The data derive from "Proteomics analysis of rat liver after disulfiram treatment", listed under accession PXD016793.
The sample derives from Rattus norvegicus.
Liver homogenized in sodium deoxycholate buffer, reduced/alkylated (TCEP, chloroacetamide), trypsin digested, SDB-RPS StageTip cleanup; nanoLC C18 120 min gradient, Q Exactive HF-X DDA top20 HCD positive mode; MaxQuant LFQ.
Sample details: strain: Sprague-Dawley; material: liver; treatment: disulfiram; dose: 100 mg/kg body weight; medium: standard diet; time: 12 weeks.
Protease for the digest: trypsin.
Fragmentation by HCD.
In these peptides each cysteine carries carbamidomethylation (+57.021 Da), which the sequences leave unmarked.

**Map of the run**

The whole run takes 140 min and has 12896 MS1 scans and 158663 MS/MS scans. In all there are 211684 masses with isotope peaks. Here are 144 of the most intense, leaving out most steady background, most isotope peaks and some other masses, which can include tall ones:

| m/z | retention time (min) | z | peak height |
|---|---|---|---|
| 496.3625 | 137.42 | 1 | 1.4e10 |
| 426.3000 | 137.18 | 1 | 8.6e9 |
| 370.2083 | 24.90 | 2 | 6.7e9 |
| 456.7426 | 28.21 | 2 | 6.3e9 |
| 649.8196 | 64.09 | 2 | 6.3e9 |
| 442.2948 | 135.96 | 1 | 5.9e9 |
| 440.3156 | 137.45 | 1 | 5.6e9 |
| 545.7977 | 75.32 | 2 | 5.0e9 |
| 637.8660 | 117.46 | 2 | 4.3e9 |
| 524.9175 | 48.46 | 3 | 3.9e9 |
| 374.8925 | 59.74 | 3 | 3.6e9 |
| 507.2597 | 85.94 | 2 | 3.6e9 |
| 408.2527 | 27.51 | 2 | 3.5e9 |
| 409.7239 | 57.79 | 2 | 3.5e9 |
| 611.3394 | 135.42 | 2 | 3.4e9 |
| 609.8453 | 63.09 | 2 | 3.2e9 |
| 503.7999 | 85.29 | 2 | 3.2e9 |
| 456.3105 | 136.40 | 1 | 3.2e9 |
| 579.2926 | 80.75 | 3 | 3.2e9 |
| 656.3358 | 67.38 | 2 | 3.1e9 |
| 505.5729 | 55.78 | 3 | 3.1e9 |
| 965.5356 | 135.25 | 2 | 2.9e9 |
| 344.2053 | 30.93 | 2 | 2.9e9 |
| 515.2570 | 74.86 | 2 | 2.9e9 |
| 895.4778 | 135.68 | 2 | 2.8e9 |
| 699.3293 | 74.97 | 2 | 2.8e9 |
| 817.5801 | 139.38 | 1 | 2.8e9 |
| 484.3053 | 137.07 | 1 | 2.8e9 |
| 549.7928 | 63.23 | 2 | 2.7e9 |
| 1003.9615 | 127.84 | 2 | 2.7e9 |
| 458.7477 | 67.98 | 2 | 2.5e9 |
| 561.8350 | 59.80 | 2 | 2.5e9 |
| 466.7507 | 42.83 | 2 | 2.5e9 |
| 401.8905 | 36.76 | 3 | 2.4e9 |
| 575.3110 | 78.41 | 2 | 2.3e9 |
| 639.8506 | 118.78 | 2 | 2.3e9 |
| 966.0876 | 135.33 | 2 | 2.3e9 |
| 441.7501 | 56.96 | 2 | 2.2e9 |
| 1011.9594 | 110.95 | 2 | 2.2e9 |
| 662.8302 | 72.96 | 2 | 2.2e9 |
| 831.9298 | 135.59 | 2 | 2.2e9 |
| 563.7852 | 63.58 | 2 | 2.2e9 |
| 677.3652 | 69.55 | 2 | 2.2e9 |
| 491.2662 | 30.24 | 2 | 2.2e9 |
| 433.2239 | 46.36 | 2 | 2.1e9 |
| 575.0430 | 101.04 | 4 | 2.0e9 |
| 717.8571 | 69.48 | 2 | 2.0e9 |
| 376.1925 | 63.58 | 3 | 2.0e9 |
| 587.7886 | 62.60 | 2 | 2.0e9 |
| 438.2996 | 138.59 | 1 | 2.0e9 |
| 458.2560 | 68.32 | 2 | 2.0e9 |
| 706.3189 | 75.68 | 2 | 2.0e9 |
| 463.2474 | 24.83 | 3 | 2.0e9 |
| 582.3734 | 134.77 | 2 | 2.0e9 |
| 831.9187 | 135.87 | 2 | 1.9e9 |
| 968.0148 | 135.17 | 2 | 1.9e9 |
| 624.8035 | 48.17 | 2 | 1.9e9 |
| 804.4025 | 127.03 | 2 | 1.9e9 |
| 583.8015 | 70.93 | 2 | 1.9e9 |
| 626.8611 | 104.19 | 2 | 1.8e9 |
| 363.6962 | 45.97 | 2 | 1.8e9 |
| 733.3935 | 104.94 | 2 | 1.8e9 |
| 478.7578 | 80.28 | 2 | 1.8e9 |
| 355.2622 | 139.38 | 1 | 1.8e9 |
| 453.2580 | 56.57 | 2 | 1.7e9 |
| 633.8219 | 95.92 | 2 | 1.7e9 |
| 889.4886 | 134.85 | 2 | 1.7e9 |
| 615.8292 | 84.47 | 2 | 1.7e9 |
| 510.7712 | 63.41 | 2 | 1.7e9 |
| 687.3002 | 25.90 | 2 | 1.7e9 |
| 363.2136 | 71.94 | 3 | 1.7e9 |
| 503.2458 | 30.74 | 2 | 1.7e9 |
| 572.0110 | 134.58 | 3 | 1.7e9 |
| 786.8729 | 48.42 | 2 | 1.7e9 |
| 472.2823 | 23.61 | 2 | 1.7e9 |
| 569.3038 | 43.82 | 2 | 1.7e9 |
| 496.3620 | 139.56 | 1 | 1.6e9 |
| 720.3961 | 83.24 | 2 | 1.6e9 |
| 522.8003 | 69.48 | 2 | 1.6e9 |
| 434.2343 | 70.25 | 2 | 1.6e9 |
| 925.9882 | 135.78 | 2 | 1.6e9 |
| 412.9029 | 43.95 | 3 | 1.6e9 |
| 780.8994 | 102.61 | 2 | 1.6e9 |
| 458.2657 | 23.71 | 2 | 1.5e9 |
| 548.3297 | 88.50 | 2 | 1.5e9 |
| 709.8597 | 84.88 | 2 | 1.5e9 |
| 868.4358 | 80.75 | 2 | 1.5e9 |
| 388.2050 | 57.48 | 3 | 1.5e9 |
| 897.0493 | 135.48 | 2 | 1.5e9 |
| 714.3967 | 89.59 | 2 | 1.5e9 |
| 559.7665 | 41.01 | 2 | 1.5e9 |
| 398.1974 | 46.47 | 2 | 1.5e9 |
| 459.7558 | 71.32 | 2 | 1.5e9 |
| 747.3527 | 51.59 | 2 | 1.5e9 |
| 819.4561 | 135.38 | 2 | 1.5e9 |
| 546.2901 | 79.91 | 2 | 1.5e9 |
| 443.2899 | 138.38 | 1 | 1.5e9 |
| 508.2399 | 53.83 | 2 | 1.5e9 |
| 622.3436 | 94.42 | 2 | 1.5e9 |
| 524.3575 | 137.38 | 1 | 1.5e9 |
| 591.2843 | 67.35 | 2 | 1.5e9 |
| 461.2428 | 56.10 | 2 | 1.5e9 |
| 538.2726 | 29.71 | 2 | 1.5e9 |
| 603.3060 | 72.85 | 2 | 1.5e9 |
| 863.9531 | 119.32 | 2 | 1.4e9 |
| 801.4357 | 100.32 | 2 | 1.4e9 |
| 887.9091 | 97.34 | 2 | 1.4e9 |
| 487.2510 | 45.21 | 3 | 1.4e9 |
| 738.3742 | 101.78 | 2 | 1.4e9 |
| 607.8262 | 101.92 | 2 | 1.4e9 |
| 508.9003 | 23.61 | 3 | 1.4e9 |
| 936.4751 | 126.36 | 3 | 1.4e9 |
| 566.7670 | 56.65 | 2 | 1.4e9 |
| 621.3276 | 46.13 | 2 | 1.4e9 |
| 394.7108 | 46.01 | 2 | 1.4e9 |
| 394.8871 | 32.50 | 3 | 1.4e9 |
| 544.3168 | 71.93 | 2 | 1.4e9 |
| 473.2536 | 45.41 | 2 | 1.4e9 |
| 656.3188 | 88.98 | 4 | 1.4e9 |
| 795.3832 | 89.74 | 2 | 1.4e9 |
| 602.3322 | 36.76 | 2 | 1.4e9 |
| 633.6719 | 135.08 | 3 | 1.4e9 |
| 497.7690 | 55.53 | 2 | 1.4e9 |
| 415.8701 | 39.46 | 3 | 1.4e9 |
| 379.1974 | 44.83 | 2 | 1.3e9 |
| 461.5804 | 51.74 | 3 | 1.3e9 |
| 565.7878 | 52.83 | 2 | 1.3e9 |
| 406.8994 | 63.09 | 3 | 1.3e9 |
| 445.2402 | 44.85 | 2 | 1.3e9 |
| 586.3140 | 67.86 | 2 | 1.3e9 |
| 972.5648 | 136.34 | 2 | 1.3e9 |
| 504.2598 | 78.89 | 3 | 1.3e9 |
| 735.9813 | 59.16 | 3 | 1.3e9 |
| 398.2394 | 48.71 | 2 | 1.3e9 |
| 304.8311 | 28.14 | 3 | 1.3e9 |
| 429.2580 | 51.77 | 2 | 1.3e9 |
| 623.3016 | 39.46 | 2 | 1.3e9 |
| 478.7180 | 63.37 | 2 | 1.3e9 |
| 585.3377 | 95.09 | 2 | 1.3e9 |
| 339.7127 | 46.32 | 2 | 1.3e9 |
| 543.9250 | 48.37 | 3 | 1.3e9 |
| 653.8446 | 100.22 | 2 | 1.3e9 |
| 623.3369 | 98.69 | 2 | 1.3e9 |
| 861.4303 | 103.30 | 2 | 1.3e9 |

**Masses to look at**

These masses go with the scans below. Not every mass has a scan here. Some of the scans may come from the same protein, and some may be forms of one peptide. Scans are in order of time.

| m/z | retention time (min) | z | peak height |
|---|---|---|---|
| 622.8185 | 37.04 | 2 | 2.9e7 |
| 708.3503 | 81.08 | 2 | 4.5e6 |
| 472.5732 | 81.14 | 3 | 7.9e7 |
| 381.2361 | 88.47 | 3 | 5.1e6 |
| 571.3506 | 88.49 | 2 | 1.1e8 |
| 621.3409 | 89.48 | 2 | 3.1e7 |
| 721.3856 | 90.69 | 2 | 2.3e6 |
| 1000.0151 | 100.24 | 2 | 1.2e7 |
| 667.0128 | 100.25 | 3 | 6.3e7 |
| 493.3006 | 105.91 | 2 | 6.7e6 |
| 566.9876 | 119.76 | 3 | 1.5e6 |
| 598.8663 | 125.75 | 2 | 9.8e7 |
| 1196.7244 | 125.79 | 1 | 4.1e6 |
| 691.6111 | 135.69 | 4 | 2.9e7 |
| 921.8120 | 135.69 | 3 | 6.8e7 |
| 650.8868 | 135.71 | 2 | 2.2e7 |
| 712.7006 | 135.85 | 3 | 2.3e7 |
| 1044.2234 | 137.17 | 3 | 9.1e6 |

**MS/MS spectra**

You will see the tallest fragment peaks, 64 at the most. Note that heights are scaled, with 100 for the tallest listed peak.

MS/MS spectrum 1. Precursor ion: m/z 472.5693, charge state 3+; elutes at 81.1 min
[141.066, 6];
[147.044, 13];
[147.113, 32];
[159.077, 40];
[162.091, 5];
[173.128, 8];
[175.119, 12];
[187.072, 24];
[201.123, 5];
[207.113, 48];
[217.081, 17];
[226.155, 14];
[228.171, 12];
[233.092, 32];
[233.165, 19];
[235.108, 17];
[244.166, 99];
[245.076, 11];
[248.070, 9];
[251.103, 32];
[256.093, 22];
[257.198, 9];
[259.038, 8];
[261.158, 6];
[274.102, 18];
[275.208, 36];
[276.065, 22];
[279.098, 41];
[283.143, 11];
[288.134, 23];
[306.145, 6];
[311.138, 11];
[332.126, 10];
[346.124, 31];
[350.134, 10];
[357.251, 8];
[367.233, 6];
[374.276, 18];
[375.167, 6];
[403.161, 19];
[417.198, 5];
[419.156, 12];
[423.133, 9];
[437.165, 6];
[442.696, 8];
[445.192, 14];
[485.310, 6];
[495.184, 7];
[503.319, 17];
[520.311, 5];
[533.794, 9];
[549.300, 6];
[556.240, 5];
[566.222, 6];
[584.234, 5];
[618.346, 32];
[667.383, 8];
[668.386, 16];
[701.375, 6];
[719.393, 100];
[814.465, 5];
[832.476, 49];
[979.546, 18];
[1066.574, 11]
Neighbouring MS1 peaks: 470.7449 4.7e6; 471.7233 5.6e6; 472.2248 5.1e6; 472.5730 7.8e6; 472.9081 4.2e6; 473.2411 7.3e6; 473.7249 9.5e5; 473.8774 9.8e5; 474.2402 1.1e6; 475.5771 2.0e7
Top hit: YDASFITDEVKK (prob. 0.90)
From: Microsomal triglyceride transfer protein large subunit (Mttp, D4A1W8)
Matched peaks:
y6: 719.393
y7: 832.476
internal SF-CO: 207.113
b2: 279.098
internal AS: 159.077
y2: 275.208
y1: 147.113
a2: 251.103
y5: 618.346
internal TDE: 346.124
internal DA: 187.072
internal ASF-H2O: 288.134
internal DAS-H2O: 256.093
internal FI-CO: 233.165
y3: 374.276
y8: 979.546
internal DAS: 274.102
internal SF: 235.108
y4: 503.319
internal TD: 217.081
internal TDEV: 445.192
b4-H2O: 419.156
internal VK: 228.171
y9: 1066.574
internal DE: 245.076
b3: 350.134
b3-H2O: 332.126
y2-H2O: 257.198
y9^2+: 533.794
y3-NH3: 357.251
b4: 437.165
b5-H2O: 566.222
internal FI: 261.158
internal ASF: 306.145
y4-H2O: 485.310
internal AS-H2O: 141.066
b5: 584.234
a5: 556.240
y7-H2O: 814.465

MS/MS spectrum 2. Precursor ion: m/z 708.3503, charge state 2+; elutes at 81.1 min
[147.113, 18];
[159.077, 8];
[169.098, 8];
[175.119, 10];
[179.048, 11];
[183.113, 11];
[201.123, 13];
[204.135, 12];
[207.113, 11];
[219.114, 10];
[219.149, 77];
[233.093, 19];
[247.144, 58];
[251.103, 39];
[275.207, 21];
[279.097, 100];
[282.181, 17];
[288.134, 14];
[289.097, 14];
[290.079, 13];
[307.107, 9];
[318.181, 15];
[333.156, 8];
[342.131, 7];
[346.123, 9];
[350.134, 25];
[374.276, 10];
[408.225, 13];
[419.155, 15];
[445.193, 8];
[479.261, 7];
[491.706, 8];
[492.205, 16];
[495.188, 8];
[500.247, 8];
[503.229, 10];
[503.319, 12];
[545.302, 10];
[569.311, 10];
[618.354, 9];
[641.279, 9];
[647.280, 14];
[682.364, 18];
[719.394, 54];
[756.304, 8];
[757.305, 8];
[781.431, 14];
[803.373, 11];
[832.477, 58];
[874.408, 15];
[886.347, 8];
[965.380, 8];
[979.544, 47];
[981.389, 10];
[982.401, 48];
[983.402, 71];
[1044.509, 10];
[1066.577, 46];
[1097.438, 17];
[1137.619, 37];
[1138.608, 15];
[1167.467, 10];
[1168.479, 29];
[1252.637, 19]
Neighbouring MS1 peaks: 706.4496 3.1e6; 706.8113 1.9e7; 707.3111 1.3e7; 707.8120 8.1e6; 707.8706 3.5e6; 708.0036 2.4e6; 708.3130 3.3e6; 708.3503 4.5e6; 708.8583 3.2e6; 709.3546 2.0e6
The same neutral mass as scan 1, at another charge and at about the same time. Shared peaks include scan 1's y1, y2, y3, y4, y6, y7, y8 and y9.
Top hit: YDASFITDEVKK (prob. 0.90)
From: Microsomal triglyceride transfer protein large subunit (Mttp, D4A1W8)
Matched peaks:
b2: 279.097
y7: 832.477
y6: 719.394
y8: 979.544
y9: 1066.577
a2: 251.103
y10: 1137.619
b3: 350.134
y2: 275.207
y11: 1252.637
y1: 147.113
b4-H2O: 419.155
y7-NH3^2+: 408.225
y4: 503.319
y10^2+: 569.311
y3: 374.276
internal TDE: 346.123
internal TDEV: 445.193
internal AS: 159.077

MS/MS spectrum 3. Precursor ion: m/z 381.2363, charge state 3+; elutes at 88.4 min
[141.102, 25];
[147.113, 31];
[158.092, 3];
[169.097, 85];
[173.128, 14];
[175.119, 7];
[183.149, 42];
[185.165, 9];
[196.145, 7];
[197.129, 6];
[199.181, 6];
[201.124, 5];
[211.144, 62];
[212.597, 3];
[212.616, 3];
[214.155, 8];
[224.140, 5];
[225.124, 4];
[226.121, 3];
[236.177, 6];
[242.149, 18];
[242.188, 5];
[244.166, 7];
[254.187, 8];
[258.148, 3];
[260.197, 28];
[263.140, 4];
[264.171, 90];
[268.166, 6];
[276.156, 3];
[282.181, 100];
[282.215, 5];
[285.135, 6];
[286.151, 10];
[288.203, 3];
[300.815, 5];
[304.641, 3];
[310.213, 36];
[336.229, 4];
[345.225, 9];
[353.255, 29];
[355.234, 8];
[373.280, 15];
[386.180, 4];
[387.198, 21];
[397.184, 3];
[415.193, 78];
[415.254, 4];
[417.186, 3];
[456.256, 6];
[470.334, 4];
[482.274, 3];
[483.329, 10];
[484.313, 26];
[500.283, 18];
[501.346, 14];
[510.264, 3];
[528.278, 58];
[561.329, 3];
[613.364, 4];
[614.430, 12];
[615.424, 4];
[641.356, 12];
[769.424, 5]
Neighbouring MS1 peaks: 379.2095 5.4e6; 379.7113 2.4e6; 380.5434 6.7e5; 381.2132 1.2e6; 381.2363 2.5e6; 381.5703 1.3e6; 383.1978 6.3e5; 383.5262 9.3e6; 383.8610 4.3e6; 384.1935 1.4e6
Top hit: REEILQILK (prob. 0.99)
From: Microsomal triglyceride transfer protein large subunit (Mttp, D4A1W8)
Matched peaks:
b3: 415.193
b4: 528.278
y1: 147.113
y2: 260.197
y4-NH3: 484.313
a3: 387.198
a4: 500.283
y3: 373.280
y5: 614.430
b5: 641.356
b2: 286.151
y4-H2O: 483.329
internal ILQ: 355.234
y2-H2O: 242.188
b6: 769.424
a5: 613.364
b4-H2O: 510.264
b3-H2O: 397.184

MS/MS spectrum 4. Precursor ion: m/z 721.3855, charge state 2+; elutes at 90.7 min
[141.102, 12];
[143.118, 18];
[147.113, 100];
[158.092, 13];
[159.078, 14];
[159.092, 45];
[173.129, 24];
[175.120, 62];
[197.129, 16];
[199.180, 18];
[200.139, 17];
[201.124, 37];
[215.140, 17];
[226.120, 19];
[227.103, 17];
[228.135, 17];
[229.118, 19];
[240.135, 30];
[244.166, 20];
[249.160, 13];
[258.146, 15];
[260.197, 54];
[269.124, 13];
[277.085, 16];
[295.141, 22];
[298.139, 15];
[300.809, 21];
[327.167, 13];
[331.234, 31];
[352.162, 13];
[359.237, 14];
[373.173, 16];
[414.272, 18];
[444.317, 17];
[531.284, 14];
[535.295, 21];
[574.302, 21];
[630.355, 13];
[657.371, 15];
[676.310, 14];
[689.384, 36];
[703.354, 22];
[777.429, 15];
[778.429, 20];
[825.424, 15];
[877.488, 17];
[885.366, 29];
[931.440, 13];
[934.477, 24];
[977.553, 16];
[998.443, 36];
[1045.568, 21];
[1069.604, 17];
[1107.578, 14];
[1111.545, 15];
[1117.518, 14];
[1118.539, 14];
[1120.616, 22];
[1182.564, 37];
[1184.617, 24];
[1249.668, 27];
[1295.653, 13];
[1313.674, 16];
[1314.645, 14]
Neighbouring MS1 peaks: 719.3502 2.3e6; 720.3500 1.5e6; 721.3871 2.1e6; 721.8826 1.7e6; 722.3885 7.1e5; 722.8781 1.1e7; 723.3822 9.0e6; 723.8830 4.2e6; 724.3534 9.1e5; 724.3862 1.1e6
Top hit: KEDTTM[Oxidation]YLLALK (prob. 0.99)
From: Microsomal triglyceride transfer protein large subunit (Mttp, D4A1W8)
Matched peaks:
y1: 147.113
y2: 260.197
b10: 1182.564
b8: 998.443
parent-CH4SO^2+: 689.384
y3: 331.234
b2-H2O: 240.135
b7: 885.366
y11-CH4SO: 1249.668
y10: 1184.617
y9^2+: 535.295
y9: 1069.604
y4: 444.317
y11: 1313.674
b3: 373.173
b2: 258.146
b9: 1111.545
b11: 1295.653

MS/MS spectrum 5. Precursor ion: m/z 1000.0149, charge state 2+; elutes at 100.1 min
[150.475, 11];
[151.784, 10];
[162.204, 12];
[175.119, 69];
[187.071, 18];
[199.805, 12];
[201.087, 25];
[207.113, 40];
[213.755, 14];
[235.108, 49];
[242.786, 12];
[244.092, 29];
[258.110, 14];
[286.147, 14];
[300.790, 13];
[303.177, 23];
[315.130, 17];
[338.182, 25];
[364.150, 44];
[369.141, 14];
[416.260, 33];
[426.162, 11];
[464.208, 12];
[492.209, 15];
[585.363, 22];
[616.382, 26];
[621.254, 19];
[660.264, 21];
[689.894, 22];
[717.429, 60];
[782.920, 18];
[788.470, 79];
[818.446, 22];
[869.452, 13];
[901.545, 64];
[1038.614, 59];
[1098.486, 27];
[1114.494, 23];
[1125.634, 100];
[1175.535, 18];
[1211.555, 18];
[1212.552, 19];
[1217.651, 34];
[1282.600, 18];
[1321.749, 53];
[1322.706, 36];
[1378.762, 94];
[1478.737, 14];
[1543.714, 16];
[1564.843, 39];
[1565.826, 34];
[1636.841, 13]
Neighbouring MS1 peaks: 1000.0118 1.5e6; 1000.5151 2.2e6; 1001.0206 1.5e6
Top hit: YAEAGEGPVSHLATTVLQR (prob. 0.99)
From: Microsomal triglyceride transfer protein large subunit (Mttp, D4A1W8)
Matched peaks:
y10: 1125.634
y13: 1378.762
y7: 788.470
y1: 175.119
y8: 901.545
y6: 717.429
y9: 1038.614
y12: 1321.749
b2: 235.108
b3: 364.150
a2: 207.113
y15: 1564.843
y3: 416.260
internal GEG: 244.092
b11: 1098.486
y5: 616.382
internal SHL: 338.182
internal AE: 201.087
y2: 303.177
y13^2+: 689.894
y16^2+: 818.446
b7-H2O: 660.264
b12 iso1: 1212.552
b6: 621.254
b13: 1282.600
y15^2+: 782.920
b12: 1211.555
internal GE: 187.071
internal AGEG: 315.130
b5: 492.209
internal EAG: 258.110
y2-NH3: 286.147

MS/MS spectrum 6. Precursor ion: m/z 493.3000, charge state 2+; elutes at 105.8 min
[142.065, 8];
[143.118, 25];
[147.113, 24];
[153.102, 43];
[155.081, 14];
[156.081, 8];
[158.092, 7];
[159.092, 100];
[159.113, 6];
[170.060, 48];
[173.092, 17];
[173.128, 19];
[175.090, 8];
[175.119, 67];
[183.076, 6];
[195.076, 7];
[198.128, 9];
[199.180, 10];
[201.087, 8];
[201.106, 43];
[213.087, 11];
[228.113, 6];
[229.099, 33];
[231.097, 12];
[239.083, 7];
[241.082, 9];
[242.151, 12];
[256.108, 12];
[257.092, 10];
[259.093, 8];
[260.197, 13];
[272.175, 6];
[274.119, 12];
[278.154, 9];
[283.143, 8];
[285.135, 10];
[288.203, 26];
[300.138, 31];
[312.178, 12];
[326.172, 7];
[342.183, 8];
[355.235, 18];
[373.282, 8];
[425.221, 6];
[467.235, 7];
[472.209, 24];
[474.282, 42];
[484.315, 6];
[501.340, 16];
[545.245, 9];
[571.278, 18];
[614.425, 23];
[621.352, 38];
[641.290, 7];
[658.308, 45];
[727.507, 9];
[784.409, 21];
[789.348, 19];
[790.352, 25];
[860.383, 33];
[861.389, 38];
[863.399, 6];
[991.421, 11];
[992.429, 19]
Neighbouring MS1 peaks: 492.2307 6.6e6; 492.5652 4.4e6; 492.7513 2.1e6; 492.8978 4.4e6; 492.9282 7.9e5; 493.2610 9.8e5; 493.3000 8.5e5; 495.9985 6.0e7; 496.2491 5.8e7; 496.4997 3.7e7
Compared with scan 3, this peptide measures about 156.10 Da lighter. Recurring here: that scan's y1, y2, y3 and y5. Moved by the same mass: that scan's b3 to 259.093 (b2 here).
Top hit: EEILQILK (prob. 0.65) / EELLQILK (prob. 0.20)
From: Microsomal triglyceride transfer protein large subunit (Mttp, D4A1W8)
Matched peaks (top candidate):
y1: 147.113
y5: 614.425
y4: 501.340
y2: 260.197
a2: 231.097
y6: 727.507
b2-H2O: 241.082
b2: 259.093
y3: 373.282
y4-NH3: 484.315
Looks chimeric with: WSLPMAMSVCHR, 3+, precursor 492.23. Ions: y1 175.119, b2 274.119, y2 312.178, y3 472.209, y4 571.278, y5 658.308, y6 789.348, y7 860.383

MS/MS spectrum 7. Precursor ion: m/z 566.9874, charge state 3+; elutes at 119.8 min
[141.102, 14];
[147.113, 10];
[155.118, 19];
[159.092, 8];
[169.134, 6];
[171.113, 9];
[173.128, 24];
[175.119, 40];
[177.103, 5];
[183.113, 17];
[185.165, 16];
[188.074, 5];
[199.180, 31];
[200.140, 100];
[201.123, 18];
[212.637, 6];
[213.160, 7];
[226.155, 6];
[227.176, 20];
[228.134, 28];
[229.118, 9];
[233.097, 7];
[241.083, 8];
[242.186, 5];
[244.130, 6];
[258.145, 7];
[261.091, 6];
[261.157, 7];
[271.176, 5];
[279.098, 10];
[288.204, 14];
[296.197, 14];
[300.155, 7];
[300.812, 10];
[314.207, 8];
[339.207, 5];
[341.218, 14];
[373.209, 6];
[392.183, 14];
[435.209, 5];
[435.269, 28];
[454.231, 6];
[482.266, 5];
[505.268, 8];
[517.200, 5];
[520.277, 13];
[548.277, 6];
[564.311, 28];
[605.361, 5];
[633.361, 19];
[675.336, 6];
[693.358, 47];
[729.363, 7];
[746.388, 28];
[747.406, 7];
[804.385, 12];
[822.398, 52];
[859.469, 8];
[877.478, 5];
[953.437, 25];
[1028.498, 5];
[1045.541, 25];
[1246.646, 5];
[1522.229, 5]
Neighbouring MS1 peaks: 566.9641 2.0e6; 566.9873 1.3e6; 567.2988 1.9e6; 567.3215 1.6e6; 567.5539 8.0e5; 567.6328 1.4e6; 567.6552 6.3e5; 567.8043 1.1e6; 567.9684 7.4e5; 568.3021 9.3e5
Top hit: NILLSIGELPKEMNK (prob. 0.99)
From: Microsomal triglyceride transfer protein large subunit (Mttp, D4A1W8)
Matched peaks:
a2: 200.140
b2: 228.134
y6: 746.388
y9: 1045.541
b3: 341.218
internal LLS-H2O: 296.197
y1: 147.113
internal LLS: 314.207
y7: 859.469
internal SIG: 258.145
internal IGE: 300.155
y6-NH3: 729.363
y2: 261.157
y2-NH3: 244.130
y9-NH3: 1028.498
Looks chimeric with: IKDYLLMEEEFIR, 3+, precursor 566.96. Ions: y1 175.119, b2 242.186, y2 288.204, y3 435.269, b4 520.277, y4 564.311, b5 633.361, y5 693.358, y6 822.398, y7 953.437

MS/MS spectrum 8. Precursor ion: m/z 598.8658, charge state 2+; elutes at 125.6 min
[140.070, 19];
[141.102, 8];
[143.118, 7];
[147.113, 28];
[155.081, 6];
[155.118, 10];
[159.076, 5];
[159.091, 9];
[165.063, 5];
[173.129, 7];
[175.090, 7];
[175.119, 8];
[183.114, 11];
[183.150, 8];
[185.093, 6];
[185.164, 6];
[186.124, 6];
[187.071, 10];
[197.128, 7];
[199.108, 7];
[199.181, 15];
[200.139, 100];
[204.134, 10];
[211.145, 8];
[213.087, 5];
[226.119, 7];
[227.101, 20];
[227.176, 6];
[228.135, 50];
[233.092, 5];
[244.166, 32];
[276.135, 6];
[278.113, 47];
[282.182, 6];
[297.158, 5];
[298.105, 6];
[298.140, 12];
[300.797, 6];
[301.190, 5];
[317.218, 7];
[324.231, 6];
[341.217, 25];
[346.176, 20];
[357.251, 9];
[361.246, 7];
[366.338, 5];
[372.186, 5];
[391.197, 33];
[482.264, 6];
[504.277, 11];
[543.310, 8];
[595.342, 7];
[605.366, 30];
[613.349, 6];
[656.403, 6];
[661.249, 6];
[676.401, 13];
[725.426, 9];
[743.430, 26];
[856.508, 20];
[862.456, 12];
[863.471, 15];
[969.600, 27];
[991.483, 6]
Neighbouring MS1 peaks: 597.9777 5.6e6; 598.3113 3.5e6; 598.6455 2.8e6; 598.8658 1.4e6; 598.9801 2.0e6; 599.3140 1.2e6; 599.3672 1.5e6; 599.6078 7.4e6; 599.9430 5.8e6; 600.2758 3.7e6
Compared with scan 7, this peptide measures about 502.22 Da lighter. Recurring here: that scan's b2, b3 and y1. Moved by the same mass: that scan's y6 to 244.166 (y2 here), y7 to 357.251 (y3 here), y9 to 543.310 (y5 here).
Top hit: NILLSIGELPK (prob. 0.99)
From: Microsomal triglyceride transfer protein large subunit (Mttp, D4A1W8)
Matched peaks:
a2: 200.139
b2: 228.135
y2: 244.166
y1: 147.113
y9: 969.600
y7: 743.430
b3: 341.217
y8: 856.508
y3: 357.251
y7-H2O: 725.426
y5: 543.310
y6: 656.403
Looks chimeric with: YNILPEAEGEAPFTLK, 3+, precursor 597.98. Ions: b2 278.113, y3 361.246, b3 391.197, y5 605.366, y6 676.401

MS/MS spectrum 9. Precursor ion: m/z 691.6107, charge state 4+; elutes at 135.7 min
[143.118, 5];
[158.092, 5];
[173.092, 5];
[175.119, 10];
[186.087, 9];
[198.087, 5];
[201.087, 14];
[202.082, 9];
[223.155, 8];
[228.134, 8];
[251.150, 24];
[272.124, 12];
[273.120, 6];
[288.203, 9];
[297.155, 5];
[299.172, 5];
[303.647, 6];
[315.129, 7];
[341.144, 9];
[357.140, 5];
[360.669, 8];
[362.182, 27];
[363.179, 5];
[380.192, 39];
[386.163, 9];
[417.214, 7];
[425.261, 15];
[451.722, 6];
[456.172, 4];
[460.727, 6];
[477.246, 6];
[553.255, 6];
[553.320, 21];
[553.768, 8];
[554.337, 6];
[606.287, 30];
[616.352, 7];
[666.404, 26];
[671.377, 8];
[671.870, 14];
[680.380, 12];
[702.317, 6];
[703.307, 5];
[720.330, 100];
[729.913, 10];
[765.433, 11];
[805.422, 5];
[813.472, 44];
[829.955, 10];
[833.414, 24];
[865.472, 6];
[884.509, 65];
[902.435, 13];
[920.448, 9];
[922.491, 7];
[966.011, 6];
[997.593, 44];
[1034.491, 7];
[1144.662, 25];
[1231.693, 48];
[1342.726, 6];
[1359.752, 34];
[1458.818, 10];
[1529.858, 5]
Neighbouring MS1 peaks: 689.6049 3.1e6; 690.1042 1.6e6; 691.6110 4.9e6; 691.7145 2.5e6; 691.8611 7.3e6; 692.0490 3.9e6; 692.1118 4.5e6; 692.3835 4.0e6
Top hit: HLEPENLSNAEAVQSFLAFIQHLR (prob. 0.99)
From: Microsomal triglyceride transfer protein large subunit (Mttp, D4A1W8)
Matched peaks:
b6: 720.330
y7: 884.509
y10: 1231.693
y8: 997.593
y6: 813.472
b3: 380.192
y11: 1359.752
b5: 606.287
b3-H2O: 362.182
y5: 666.404
y9: 1144.662
b2: 251.150
b7: 833.414
y4: 553.320
y3: 425.261
internal AE: 201.087
y11-NH3^2+: 671.870
b8-H2O: 902.435
internal AEA: 272.124
y11^2+: 680.380
y13^2+: 765.433
y1: 175.119
y12^2+: 729.913
y14^2+: 829.955
y12: 1458.818
b8: 920.448
internal NA: 186.087
internal SN: 202.082
internal PEN: 341.144
y2: 288.203
a2: 223.155
b6^2+: 360.669
internal NL: 228.134
y11-H2O^2+: 671.377
y16^2+: 922.491
b7^2+: 417.214
y10^2+: 616.352
internal NAE: 315.129
b9: 1034.491
y15^2+: 865.472
y17^2+: 966.011
b6-H2O: 702.317
b4: 477.246
y11-NH3: 1342.726
b5^2+: 303.647
b8-H2O^2+: 451.722
b8^2+: 460.727
internal SNA: 273.120
a7: 805.422
y13: 1529.858
internal AVQ: 299.172
y1-NH3: 158.092
internal AE-CO: 173.092
b6-NH3: 703.307

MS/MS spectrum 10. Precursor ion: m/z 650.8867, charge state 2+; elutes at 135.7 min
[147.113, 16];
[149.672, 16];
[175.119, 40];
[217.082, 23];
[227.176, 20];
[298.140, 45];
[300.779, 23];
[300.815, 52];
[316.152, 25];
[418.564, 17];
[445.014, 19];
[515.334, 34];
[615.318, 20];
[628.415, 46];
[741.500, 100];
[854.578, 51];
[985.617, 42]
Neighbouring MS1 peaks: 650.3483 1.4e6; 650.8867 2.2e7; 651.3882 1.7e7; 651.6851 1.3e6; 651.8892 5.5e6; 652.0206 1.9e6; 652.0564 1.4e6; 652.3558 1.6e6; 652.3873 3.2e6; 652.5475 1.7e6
Top hit: ESVMIIIGALVR (prob. 0.99)
From: Microsomal triglyceride transfer protein large subunit (Mttp, D4A1W8)
Matched peaks:
y7: 741.500
y8: 854.578
y6: 628.415
b3-H2O: 298.140
y9: 985.617
y1: 175.119
y5: 515.334
b3: 316.152
b2: 217.082
internal II: 227.176

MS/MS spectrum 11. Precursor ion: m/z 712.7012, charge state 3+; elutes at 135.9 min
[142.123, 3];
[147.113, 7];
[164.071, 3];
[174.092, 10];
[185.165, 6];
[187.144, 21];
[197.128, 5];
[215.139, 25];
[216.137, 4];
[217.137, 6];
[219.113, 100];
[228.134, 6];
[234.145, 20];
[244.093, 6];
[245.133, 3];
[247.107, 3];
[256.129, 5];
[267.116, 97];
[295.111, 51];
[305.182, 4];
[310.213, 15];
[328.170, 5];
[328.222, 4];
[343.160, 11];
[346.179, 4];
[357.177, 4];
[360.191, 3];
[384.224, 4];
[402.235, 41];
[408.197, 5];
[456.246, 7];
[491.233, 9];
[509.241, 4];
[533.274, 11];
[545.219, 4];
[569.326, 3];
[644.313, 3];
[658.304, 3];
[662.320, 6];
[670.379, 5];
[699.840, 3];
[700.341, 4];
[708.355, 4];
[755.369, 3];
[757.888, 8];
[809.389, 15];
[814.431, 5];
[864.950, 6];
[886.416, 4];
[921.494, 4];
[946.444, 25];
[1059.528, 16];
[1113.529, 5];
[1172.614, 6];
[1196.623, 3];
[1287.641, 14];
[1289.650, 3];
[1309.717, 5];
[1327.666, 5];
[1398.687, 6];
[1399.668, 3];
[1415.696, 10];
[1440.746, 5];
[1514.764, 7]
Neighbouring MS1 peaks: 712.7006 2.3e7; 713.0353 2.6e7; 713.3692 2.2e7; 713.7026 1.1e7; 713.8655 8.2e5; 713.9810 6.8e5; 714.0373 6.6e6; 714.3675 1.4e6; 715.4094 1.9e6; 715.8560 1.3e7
Top hit: YMLTIVQDILHFEMPASK (prob. 0.99)
From: Microsomal triglyceride transfer protein large subunit (Mttp, D4A1W8)
Matched peaks:
a2: 267.116
b2: 295.111
y4: 402.235
internal LT: 215.139
y8: 946.444
internal LT-CO: 187.144
y2: 234.145
y9: 1059.528
y7: 809.389
internal LTI-H2O: 310.213
y11: 1287.641
internal VQD: 343.160
y5: 533.274
y12: 1415.696
b4-H2O: 491.233
y13^2+: 757.888
internal IVQD: 456.246
y13: 1514.764
y1: 147.113
y6: 662.320
y15^2+: 864.950
internal ML-CO: 217.137
y10: 1172.614
internal QD: 244.093
internal VQ: 228.134
internal LT-H2O: 197.128
y14^2+: 814.431
b3: 408.197
internal MLT-H2O: 328.170
internal PAS: 256.129
y2-H2O: 216.137
internal QDI: 357.177
b4: 509.241
y12^2+: 708.355
y4-H2O: 384.224
y16^2+: 921.494
internal HFEM: 545.219
y3: 305.182
internal LTI: 328.222
internal MLT: 346.179
y12-NH3^2+ iso1: 700.341
internal ML: 245.133
y12-NH3^2+: 699.840

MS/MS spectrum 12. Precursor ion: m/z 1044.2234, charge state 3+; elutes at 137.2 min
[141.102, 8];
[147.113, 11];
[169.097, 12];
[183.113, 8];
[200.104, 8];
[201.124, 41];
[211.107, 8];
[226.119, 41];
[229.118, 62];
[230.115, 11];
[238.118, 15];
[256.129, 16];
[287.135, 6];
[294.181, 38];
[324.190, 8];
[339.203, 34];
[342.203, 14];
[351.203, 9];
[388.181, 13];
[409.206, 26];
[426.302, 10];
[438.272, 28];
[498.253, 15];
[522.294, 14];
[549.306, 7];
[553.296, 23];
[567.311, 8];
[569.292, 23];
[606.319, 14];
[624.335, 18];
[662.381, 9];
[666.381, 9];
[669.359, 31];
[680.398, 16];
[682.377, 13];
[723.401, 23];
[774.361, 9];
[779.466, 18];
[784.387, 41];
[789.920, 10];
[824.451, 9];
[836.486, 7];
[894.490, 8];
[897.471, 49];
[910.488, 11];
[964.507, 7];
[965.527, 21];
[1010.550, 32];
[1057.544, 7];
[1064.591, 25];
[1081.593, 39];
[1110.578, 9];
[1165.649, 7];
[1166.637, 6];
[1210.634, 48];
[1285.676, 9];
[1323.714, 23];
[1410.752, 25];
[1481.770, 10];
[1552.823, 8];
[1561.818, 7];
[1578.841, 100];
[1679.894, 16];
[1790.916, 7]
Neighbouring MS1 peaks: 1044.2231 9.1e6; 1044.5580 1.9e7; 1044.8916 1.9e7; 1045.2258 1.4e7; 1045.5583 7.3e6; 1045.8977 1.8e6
Top hit: EVLPQLVDAVTSAQTPASLEAILDFLDFK (prob. 0.99)
From: Microsomal triglyceride transfer protein large subunit (Mttp, D4A1W8)
Matched peaks:
y14: 1578.841
b2: 229.118
y7: 897.471
y10: 1210.634
y6: 784.387
a2: 201.124
internal PQ: 226.119
y9: 1081.593
y2: 294.181
internal LPQ: 339.203
y8: 1010.550
y5: 669.359
internal VLPQ: 438.272
y3: 409.206
y12: 1410.752
b10: 1064.591
b13: 1323.714
internal PASLEA: 569.292
internal PQLVD: 553.296
b9: 965.527
internal PQLVDA: 624.335
b7: 779.466
b6: 680.398
internal PAS: 256.129
y15: 1679.894
internal PASLE: 498.253
internal PAS-H2O: 238.118
b3: 342.203
y4: 522.294
internal TSAQ: 388.181
internal PA: 169.097
y1: 147.113
internal QT: 230.115
y14^2+: 789.920
b6-H2O: 662.381
y21-NH3^2+: 1110.578
b2-H2O: 211.107
b15: 1552.823
internal PA-CO: 141.102
b3-H2O: 324.190
b8: 894.490
internal AQ: 200.104
b5: 567.311
b5-H2O: 549.306
b11: 1165.649
y14-NH3: 1561.818
b18-NH3: 1790.916
internal SAQ: 287.135

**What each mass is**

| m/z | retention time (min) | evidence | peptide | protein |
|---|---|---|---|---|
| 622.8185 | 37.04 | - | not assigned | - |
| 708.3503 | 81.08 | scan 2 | YDASFITDEVKK | Mttp |
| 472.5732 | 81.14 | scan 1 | YDASFITDEVKK | Mttp |
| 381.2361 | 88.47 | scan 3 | REEILQILK | Mttp |
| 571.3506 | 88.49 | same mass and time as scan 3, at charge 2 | REEILQILK | Mttp |
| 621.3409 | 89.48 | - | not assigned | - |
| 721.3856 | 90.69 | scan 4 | KEDTTM[Oxidation]YLLALK | Mttp |
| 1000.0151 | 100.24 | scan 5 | YAEAGEGPVSHLATTVLQR | Mttp |
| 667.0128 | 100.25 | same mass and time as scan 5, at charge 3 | YAEAGEGPVSHLATTVLQR | Mttp |
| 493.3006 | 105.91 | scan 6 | EEILQILK (I or L uncertain) | Mttp |
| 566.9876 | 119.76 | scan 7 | NILLSIGELPKEMNK | Mttp |
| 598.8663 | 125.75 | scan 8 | NILLSIGELPK | Mttp |
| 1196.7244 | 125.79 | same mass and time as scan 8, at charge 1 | NILLSIGELPK | Mttp |
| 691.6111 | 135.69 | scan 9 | HLEPENLSNAEAVQSFLAFIQHLR | Mttp |
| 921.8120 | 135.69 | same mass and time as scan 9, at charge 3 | HLEPENLSNAEAVQSFLAFIQHLR | Mttp |
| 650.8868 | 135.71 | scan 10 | ESVMIIIGALVR | Mttp |
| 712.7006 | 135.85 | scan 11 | YMLTIVQDILHFEMPASK | Mttp |
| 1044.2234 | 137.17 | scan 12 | EVLPQLVDAVTSAQTPASLEAILDFLDFK | Mttp |

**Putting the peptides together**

- Scans 1, 2, 3, 4, 5, 6, 7, 8, 9, 10, 11 and 12: 11 peptides of Microsomal triglyceride transfer protein large subunit (Mttp, D4A1W8). These scans cover residues 314-337, 341-349, 354-382, 426-437, 467-478, 492-522 and 559-591 of its 896 residues.